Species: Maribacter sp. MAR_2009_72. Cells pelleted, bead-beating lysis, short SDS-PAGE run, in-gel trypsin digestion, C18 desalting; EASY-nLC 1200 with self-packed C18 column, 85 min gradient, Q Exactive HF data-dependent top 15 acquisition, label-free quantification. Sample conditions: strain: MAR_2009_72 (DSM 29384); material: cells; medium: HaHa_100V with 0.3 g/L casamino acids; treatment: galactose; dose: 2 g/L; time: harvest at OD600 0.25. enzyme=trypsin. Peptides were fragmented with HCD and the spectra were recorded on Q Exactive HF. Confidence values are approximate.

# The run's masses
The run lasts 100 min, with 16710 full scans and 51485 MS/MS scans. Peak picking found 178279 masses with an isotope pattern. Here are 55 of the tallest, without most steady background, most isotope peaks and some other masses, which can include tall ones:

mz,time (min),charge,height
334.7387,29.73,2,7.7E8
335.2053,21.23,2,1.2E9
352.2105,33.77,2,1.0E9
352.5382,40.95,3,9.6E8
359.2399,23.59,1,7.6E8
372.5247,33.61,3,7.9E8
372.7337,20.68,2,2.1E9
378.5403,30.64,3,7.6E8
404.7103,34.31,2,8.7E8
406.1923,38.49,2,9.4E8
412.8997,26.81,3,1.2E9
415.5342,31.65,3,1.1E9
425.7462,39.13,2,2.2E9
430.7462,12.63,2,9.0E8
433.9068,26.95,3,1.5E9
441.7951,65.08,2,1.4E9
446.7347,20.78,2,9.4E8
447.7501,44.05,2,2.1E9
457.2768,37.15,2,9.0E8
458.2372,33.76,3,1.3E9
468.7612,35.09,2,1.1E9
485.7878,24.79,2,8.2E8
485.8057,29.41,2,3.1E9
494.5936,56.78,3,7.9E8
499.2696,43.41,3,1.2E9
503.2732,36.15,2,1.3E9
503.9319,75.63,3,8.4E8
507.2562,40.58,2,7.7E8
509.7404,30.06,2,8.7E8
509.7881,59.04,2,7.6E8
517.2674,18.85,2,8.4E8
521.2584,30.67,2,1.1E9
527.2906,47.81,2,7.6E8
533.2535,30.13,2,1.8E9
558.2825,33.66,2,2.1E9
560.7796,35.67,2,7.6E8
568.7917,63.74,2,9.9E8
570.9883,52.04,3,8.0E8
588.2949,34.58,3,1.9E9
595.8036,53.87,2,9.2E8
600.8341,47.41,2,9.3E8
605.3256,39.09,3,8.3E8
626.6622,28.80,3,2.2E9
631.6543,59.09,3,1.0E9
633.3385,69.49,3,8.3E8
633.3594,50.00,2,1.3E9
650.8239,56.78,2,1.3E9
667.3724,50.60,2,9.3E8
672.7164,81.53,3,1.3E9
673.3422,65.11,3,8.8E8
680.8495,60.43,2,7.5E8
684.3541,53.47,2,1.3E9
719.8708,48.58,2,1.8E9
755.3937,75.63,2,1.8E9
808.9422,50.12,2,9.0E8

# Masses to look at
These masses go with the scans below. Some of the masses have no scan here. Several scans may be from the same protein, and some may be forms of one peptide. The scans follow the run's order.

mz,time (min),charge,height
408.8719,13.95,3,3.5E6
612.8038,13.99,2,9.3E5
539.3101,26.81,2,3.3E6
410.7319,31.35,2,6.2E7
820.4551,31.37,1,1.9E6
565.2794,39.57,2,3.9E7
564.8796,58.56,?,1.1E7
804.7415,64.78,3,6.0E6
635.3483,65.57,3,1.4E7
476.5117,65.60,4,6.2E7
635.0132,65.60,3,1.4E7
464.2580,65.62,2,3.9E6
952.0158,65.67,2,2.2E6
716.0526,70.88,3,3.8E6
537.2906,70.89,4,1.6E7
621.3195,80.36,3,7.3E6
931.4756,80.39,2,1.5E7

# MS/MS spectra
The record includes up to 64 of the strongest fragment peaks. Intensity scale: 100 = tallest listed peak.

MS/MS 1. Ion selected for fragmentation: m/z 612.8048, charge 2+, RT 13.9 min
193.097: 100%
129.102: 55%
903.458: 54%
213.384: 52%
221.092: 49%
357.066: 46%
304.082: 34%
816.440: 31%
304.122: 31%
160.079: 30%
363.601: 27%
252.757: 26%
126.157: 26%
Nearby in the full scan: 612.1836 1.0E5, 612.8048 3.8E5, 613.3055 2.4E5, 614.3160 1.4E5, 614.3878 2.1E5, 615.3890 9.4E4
Call: GYTSFGKEHAK
Assignment confidence: good
Not ruled out: none in contention
Source protein: 2-oxoglutarate-dependent ethylene/succinate-forming enzyme (SAMN05192545_1250, A0ABY0UAT3, Maribacter dokdonensis)
Peak labels:
  129.102 y1-H2O+
  193.097 a2+
  221.092 b2+
  816.440 y7+
  903.458 y8+

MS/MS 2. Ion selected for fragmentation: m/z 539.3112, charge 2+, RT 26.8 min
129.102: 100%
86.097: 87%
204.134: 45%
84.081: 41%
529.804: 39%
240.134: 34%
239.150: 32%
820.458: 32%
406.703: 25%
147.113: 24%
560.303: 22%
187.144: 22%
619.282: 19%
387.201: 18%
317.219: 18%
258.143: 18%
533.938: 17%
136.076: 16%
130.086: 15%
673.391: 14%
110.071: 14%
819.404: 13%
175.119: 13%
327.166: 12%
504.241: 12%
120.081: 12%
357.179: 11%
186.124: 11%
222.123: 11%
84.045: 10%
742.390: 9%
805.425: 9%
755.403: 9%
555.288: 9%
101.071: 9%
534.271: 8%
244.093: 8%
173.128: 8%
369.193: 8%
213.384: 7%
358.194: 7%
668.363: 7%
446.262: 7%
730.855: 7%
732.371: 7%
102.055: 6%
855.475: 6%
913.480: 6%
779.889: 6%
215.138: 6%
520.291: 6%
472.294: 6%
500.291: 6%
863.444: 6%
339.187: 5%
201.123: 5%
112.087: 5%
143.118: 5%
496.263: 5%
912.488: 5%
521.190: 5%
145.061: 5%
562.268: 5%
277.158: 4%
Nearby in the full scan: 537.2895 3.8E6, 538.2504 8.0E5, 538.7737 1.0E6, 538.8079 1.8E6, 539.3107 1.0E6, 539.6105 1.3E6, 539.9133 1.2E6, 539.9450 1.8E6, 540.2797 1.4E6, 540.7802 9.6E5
Call: QKFINEIGK picked at isotope +1
Assignment confidence: firm
Not ruled out: none in contention
Source protein: 2-oxoglutarate-dependent ethylene/succinate-forming enzyme (SAMN05192545_1250, A0ABY0UAT3, Maribacter dokdonensis)
Peak labels:
  84.045 imm(E-H2O)
  84.081 imm(K-NH3)
  86.097 imm(L/I)
  101.071 a1+
  102.055 imm(E)
  120.081 imm(F)
  129.102 y1-H2O+
  130.086 y1-NH3+
  147.113 y1+
  186.124 y2-H2O+
  204.134 y2+
  239.150 b2-H2O+
  240.134 b2-NH3+
  244.093 NE internal
  317.219 y3+
  357.179 INE internal
  387.201 b3-NH3+
  446.262 y4+
  500.291 b4-NH3+
  529.804 precursor-H2O++
  560.303 y5+
  673.391 y6+
  742.390 b6-H2O+
  820.458 y7+
  855.475 b7-H2O+
  912.488 b8-H2O+
  913.480 b8-NH3+

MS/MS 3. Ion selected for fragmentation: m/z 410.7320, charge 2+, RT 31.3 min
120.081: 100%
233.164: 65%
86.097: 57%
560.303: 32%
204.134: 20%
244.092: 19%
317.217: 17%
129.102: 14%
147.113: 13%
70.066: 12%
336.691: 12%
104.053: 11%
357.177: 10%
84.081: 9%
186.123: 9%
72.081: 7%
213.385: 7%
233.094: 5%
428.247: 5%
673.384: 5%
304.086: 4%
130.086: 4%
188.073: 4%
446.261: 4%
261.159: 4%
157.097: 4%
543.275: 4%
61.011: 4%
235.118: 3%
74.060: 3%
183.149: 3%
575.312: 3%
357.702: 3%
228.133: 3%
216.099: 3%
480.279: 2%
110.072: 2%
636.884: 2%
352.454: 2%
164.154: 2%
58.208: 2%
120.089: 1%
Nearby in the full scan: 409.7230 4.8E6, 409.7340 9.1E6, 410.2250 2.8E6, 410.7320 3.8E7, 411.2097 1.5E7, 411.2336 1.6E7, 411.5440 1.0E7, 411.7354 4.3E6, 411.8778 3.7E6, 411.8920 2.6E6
Call: FINEIGK
Assignment confidence: firm
Not ruled out: none in contention
Source protein: 2-oxoglutarate-dependent ethylene/succinate-forming enzyme (SAMN05192545_1250, A0ABY0UAT3, Maribacter dokdonensis)
Peak labels:
  84.081 imm(K-NH3)
  86.097 imm(L/I)
  120.081 imm(F)
  129.102 y1-H2O+
  130.086 y1-NH3+
  147.113 y1+
  186.123 y2-H2O+
  204.134 y2+
  216.099 NE-CO internal
  228.133 IN internal
  233.164 a2+
  244.092 NE internal
  261.159 b2+
  317.217 y3+
  357.177 INE internal
  428.247 y4-H2O+
  446.261 y4+
  543.275 y5-NH3+
  560.303 y5+
  673.384 y6+

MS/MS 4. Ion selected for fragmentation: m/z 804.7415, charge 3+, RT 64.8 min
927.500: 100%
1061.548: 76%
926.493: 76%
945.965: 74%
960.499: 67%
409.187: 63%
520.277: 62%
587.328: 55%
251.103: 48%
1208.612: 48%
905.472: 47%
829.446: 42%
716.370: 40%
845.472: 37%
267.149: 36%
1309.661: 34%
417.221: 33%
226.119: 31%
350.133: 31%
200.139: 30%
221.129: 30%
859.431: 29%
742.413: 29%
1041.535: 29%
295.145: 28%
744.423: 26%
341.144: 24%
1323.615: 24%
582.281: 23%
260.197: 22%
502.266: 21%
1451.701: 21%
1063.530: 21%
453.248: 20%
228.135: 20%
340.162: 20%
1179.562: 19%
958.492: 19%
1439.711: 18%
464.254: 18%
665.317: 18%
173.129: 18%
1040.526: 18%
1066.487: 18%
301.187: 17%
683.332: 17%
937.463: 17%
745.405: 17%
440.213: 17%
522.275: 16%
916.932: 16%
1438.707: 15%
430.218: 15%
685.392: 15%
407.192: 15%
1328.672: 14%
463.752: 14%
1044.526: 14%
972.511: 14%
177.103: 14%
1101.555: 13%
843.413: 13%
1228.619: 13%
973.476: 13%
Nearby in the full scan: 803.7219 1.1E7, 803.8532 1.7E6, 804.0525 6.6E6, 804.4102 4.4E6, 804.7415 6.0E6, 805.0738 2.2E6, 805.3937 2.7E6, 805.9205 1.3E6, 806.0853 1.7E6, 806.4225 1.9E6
Call: FFDLPQATKDKYEIEGIGGQR
Assignment confidence: good
Not ruled out: none in contention
Source protein: a variant or close relative of 2-oxoglutarate-dependent ethylene/succinate-forming enzyme (SAMN05192545_1250, A0ABY0UAT3, Maribacter dokdonensis)
Peak labels:
  267.149 a2+
  295.145 b2+
  417.221 y4+
  587.328 y6+
  716.370 y7+
  829.446 y8+
  958.492 y9+
Looks chimeric with: DAYFATGQNITWNPSGPSSLGPK (3+, m/z 803.39): y3+ 301.187, b3+ 350.133, y7+ 685.392, y8+ 742.413, y10+ 926.493

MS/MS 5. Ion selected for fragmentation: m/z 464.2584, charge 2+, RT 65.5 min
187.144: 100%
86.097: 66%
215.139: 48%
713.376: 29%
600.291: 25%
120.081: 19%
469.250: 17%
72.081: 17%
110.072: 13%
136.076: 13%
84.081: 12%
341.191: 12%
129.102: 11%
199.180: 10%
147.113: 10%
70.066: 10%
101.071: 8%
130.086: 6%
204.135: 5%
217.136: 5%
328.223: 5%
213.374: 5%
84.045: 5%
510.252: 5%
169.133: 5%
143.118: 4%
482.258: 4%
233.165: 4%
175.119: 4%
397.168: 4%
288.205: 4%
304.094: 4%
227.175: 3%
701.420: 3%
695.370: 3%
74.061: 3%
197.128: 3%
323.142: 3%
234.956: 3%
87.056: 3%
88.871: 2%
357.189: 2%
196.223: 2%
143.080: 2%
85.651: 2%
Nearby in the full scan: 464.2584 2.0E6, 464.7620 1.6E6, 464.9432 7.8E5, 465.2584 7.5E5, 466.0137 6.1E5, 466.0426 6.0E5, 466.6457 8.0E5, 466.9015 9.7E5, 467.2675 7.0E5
Call: TLLMGAHGK
Assignment confidence: firm
Not ruled out: none in contention
Source protein: 2-oxoglutarate-dependent ethylene/succinate-forming enzyme (SAMN05192545_1250, A0ABY0UAT3, Maribacter dokdonensis)
Peak labels:
  74.061 a1+
  84.081 imm(K-NH3)
  86.097 imm(L/I)
  110.072 imm(H)
  129.102 y1-H2O+
  130.086 y1-NH3+
  147.113 y1+
  187.144 a2+
  197.128 b2-H2O+
  199.180 LL-CO internal
  204.135 y2+
  215.139 b2+
  227.175 LL internal
  328.223 b3+
  341.191 y3+
  357.189 y7++
  469.250 y5+
  600.291 y6+
  713.376 y7+

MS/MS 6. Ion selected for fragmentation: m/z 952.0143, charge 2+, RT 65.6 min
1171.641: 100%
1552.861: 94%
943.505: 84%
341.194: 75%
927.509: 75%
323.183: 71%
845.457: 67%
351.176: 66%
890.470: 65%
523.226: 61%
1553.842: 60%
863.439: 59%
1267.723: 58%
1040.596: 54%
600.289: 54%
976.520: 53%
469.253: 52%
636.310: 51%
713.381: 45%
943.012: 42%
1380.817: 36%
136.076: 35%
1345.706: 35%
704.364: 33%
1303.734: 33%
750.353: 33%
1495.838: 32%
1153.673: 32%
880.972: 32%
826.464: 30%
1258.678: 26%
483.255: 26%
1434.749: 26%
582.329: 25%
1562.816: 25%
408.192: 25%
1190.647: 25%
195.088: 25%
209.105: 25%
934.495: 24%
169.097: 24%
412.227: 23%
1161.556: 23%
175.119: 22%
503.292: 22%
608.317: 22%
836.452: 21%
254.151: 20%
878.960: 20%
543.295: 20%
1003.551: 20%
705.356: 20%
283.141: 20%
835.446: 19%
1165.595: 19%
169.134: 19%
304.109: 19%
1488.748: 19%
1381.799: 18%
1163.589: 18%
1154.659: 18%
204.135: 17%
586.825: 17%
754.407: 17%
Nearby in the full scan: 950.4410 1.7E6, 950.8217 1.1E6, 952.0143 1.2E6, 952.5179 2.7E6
Against scan 5, this peptide measures about 975.51 Da heavier. Shared peaks include scan 5's y2+, y3+, y5+, y6+ and y7+. Moved by the same mass: scan 5's b2+ to 1190.647 (b12+ here), b3+ to 1303.734 (b13+ here).
Call: AAAHGDINLITLLMGAHGK
Assignment confidence: firm
Not ruled out: none in contention
Source protein: 2-oxoglutarate-dependent ethylene/succinate-forming enzyme (SAMN05192545_1250, A0ABY0UAT3, Maribacter dokdonensis)
Peak labels:
  195.088 HG internal
  204.135 y2+
  209.105 AH internal
  323.183 y3-H2O+
  341.194 y3+
  351.176 b4+
  408.192 b5+
  412.227 y4+
  469.253 y5+
  523.226 b6+
  586.825 b12-H2O++
  600.289 y6+
  608.317 a7+
  636.310 b7+
  713.381 y7+
  750.353 b8+
  826.464 y8+
  835.446 a9+
  836.452 y16-H2O++
  845.457 y16++
  863.439 b9+
  878.960 b18++
  880.972 y17++
  927.509 y9+
  943.012 precursor-H2O++
  943.505 precursor-NH3++
  976.520 b10+
  1040.596 y10+
  1153.673 y11+
  1190.647 b12+
  1267.723 y12+
  1303.734 b13+
  1380.817 y13+
  1434.749 b14+
  1495.838 y14+
  1552.861 y15+
  1562.816 b16+

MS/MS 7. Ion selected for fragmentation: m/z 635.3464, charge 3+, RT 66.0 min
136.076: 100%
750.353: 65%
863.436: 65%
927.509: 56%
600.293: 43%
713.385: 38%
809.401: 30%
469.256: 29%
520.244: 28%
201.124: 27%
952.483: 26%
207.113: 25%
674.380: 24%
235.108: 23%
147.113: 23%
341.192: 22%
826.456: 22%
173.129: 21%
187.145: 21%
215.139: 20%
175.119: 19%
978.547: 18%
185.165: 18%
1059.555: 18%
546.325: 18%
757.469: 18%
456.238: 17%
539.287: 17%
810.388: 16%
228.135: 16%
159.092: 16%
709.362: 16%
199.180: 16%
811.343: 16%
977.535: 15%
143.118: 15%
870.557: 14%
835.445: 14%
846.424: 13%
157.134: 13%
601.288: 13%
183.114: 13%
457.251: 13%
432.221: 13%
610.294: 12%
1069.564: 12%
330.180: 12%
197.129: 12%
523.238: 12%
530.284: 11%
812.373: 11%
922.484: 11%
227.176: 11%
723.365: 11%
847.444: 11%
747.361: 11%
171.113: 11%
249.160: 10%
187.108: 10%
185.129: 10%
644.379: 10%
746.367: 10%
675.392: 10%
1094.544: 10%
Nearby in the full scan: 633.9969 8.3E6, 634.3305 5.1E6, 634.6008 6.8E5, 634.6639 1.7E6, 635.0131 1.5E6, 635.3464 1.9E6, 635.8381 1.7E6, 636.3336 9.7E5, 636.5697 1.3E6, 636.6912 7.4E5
Call: AAAHGDINLITLLMGAHGK picked at isotope +1
Assignment confidence: firm
Not ruled out: none in contention
Source protein: 2-oxoglutarate-dependent ethylene/succinate-forming enzyme (SAMN05192545_1250, A0ABY0UAT3, Maribacter dokdonensis)
Peak labels:
  147.113 y1+
  187.108 y2-NH3+
  341.192 y3+
  432.221 b9++
  469.256 y5+
  530.284 b11-H2O++
  539.287 b11++
  600.293 y6+
  750.353 b8+
  826.456 y8+
  835.445 a9+
  863.436 b9+
  927.509 y9+
  1059.555 b11-H2O+

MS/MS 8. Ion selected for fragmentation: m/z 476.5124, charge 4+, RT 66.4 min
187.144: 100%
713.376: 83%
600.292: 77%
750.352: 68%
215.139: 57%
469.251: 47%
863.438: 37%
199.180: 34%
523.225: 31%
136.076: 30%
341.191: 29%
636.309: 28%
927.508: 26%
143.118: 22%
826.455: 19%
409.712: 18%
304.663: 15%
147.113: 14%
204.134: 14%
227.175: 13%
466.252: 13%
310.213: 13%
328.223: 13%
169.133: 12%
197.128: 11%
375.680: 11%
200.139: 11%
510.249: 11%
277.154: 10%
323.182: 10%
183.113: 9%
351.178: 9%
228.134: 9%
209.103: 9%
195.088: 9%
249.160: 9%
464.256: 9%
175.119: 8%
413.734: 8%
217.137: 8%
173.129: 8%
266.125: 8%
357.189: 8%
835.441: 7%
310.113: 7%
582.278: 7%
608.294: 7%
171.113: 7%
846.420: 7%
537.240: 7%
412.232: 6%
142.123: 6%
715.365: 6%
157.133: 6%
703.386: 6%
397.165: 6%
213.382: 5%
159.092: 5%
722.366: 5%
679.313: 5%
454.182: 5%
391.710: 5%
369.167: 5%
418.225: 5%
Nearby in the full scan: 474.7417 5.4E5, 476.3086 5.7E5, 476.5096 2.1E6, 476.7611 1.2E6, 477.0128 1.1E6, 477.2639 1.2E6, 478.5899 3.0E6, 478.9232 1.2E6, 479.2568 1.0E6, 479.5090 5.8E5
Same neutral mass as scan 6, in a different charge state. Shared peaks include that scan's y2+, y3+, y4+, y5+, y6+, y7+, y8+ and y9+.
Call: AAAHGDINLITLLMGAHGK
Assignment confidence: firm
Not ruled out: none in contention
Source protein: 2-oxoglutarate-dependent ethylene/succinate-forming enzyme (SAMN05192545_1250, A0ABY0UAT3, Maribacter dokdonensis)
Peak labels:
  147.113 y1+
  187.144 IT-CO internal
  195.088 HG internal
  197.128 IT-H2O internal
  199.180 LI-CO internal
  200.139 IN-CO internal
  204.134 y2+
  209.103 AH internal
  215.139 IT internal
  227.175 LI internal
  228.134 IN internal
  266.125 AHG internal
  310.113 HGD internal
  310.213 LIT-H2O internal
  323.182 y3-H2O+
  328.223 LIT internal
  341.191 y3+
  351.178 b4+
  357.189 y7++
  375.680 b8++
  397.165 MGAH internal
  412.232 y4+
  413.734 y8++
  464.256 y9++
  469.251 y5+
  523.225 b6+
  600.292 y6+
  636.309 b7+
  713.376 y7+
  750.352 b8+
  826.455 y8+
  835.441 a9+
  863.438 b9+
  927.508 y9+

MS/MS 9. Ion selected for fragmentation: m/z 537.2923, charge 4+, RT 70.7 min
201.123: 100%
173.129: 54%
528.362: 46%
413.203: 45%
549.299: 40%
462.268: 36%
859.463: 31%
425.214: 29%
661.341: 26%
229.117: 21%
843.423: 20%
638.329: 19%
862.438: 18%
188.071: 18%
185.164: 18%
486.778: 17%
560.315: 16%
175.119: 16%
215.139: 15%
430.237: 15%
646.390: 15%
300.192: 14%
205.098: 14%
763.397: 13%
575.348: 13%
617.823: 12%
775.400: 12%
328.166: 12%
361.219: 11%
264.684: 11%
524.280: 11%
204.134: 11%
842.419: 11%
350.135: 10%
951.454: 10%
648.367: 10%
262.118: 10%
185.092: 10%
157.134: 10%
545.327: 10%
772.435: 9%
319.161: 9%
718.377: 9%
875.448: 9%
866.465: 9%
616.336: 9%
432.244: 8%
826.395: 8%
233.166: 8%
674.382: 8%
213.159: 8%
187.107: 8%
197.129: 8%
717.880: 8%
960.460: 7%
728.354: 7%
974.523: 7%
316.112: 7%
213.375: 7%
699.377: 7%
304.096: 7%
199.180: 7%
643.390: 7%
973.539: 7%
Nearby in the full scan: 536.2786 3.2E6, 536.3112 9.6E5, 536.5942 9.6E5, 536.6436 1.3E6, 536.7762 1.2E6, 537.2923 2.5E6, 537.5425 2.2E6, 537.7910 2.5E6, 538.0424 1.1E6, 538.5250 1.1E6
Call: SLVPSVDLTDFLSEDPKRK
Assignment confidence: firm
Not ruled out: none in contention
Source protein: 2-oxoglutarate-dependent ethylene/succinate-forming enzyme (SAMN05192545_1250, A0ABY0UAT3, Maribacter dokdonensis)
Peak labels:
  173.129 a2+
  201.123 b2+
  264.684 y4++
  300.192 b3+
  430.237 y7++
  486.778 y8++
  528.362 y4+
  560.315 y9++
  617.823 y10++
  643.390 y5+
  772.435 y6+
  859.463 y7+
  875.448 y15++

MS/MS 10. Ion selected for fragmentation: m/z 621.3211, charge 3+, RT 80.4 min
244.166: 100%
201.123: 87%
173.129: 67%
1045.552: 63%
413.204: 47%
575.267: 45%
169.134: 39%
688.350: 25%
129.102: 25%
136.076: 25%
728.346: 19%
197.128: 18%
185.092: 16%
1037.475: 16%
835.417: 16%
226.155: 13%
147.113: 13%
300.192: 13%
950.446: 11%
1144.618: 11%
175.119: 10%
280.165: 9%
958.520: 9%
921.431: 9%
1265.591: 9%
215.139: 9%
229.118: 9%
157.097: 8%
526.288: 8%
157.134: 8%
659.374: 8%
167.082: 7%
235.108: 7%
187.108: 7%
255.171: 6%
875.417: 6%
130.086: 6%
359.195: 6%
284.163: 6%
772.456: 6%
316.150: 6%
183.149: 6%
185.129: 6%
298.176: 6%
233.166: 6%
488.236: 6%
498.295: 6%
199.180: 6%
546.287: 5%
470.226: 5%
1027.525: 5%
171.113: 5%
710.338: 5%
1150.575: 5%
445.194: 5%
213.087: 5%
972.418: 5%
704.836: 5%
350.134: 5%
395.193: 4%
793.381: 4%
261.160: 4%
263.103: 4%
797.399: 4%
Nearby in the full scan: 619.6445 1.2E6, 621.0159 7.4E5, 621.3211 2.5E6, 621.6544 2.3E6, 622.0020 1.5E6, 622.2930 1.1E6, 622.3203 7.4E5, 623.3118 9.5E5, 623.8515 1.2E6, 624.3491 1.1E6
Relative to scan 9, this peptide measures about 284.20 Da lighter. The peaks in common include scan 9's b2+ and b3+. Shifted by that mass: scan 9's y4+ to 244.166 (y2+ here), y5+ to 359.195 (y3+ here), y6+ to 488.236 (y4+ here), y7+ to 575.267 (y5+ here).
Call: SLVPSVDLTDFLSEDPK
Assignment confidence: firm
Not ruled out: none in contention
Source protein: 2-oxoglutarate-dependent ethylene/succinate-forming enzyme (SAMN05192545_1250, A0ABY0UAT3, Maribacter dokdonensis)
Peak labels:
  129.102 y1-H2O+
  130.086 y1-NH3+
  147.113 y1+
  157.097 PS-CO internal
  167.082 PS-H2O internal
  169.134 VP-CO internal
  173.129 a2+
  185.092 PS internal
  187.108 SV internal
  197.128 VP internal
  201.123 b2+
  213.087 DP internal
  215.139 LT internal
  226.155 y2-H2O+
  229.118 DL internal
  233.166 FL-CO internal
  235.108 DF-CO internal
  244.166 y2+
  261.160 FL internal
  263.103 DF internal
  284.163 VPS internal
  300.192 b3+
  359.195 y3+
  445.194 DLTD internal
  470.226 y4-H2O+
  488.236 y4+
  575.267 y5+
  688.350 y6+
  835.417 y7+
  950.446 y8+
  1027.525 b10+

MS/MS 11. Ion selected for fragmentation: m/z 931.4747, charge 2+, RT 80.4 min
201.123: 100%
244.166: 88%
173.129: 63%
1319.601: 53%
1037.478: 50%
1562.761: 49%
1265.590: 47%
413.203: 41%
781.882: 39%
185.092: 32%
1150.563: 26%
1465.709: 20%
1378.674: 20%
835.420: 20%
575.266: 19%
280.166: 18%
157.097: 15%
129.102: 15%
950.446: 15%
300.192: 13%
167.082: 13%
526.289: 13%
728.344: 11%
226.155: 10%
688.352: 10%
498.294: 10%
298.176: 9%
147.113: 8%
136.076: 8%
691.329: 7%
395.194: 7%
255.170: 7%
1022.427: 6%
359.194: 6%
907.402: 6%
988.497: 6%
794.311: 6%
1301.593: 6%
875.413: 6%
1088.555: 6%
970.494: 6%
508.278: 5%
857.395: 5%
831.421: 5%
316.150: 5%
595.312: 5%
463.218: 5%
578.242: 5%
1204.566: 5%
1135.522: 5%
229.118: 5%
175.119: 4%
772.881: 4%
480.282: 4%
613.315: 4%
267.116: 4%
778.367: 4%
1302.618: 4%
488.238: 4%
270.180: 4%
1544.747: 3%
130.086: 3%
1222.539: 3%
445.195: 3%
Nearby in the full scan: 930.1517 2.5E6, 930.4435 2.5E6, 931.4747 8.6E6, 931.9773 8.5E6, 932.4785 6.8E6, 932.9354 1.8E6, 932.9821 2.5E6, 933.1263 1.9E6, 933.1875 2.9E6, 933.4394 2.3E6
The same neutral mass as scan 10, in a different charge state and at about the same time. Shared peaks include that scan's y1+, y2+, y3+, y4+, y5+, y6+, y7+ and y8+.
Call: SLVPSVDLTDFLSEDPK
Assignment confidence: firm
Not ruled out: none in contention
Source protein: 2-oxoglutarate-dependent ethylene/succinate-forming enzyme (SAMN05192545_1250, A0ABY0UAT3, Maribacter dokdonensis)
Peak labels:
  129.102 y1-H2O+
  130.086 y1-NH3+
  147.113 y1+
  157.097 PS-CO internal
  167.082 PS-H2O internal
  173.129 a2+
  185.092 PS internal
  201.123 b2+
  226.155 y2-H2O+
  229.118 DL internal
  244.166 y2+
  300.192 b3+
  359.194 y3+
  445.195 DLTD internal
  463.218 DFLS internal
  488.238 y4+
  575.266 y5+
  613.315 PSVDLT internal
  688.352 y6+
  772.881 y14-H2O++
  781.882 y14++
  831.421 y15++
  835.420 y7+
  950.446 y8+
  1378.674 y12+
  1465.709 y13+
  1544.747 y14-H2O+
  1562.761 y14+

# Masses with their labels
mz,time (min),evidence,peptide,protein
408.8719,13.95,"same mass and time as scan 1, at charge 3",GYTSFGKEHAK,2-oxoglutarate-dependent ethylene/succinate-forming enzyme (A0ABY0UAT3)
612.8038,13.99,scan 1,GYTSFGKEHAK,2-oxoglutarate-dependent ethylene/succinate-forming enzyme (A0ABY0UAT3)
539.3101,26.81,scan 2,QKFINEIGK picked at isotope +1,2-oxoglutarate-dependent ethylene/succinate-forming enzyme (A0ABY0UAT3)
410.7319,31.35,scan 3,FINEIGK,2-oxoglutarate-dependent ethylene/succinate-forming enzyme (A0ABY0UAT3)
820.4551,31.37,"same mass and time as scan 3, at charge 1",FINEIGK,2-oxoglutarate-dependent ethylene/succinate-forming enzyme (A0ABY0UAT3)
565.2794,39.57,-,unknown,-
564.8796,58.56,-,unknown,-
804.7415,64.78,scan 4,FFDLPQATKDKYEIEGIGGQR,a variant or close relative of 2-oxoglutarate-dependent ethylene/succinate-forming enzyme (A0ABY0UAT3)
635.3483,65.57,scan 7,AAAHGDINLITLLMGAHGK picked at isotope +1,2-oxoglutarate-dependent ethylene/succinate-forming enzyme (A0ABY0UAT3)
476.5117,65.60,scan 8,AAAHGDINLITLLMGAHGK,2-oxoglutarate-dependent ethylene/succinate-forming enzyme (A0ABY0UAT3)
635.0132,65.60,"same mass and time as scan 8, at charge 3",AAAHGDINLITLLMGAHGK,2-oxoglutarate-dependent ethylene/succinate-forming enzyme (A0ABY0UAT3)
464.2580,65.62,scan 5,TLLMGAHGK,2-oxoglutarate-dependent ethylene/succinate-forming enzyme (A0ABY0UAT3)
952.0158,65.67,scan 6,AAAHGDINLITLLMGAHGK,2-oxoglutarate-dependent ethylene/succinate-forming enzyme (A0ABY0UAT3)
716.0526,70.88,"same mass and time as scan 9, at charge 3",SLVPSVDLTDFLSEDPKRK,2-oxoglutarate-dependent ethylene/succinate-forming enzyme (A0ABY0UAT3)
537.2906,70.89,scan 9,SLVPSVDLTDFLSEDPKRK,2-oxoglutarate-dependent ethylene/succinate-forming enzyme (A0ABY0UAT3)
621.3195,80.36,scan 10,SLVPSVDLTDFLSEDPK,2-oxoglutarate-dependent ethylene/succinate-forming enzyme (A0ABY0UAT3)
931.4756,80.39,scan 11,SLVPSVDLTDFLSEDPK,2-oxoglutarate-dependent ethylene/succinate-forming enzyme (A0ABY0UAT3)

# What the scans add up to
- Scans 1, 2, 3, 4, 5, 6, 7, 8, 9, 10 and 11: 8 peptides of 2-oxoglutarate-dependent ethylene/succinate-forming enzyme (SAMN05192545_1250, A0ABY0UAT3, Maribacter dokdonensis) or of its close relatives.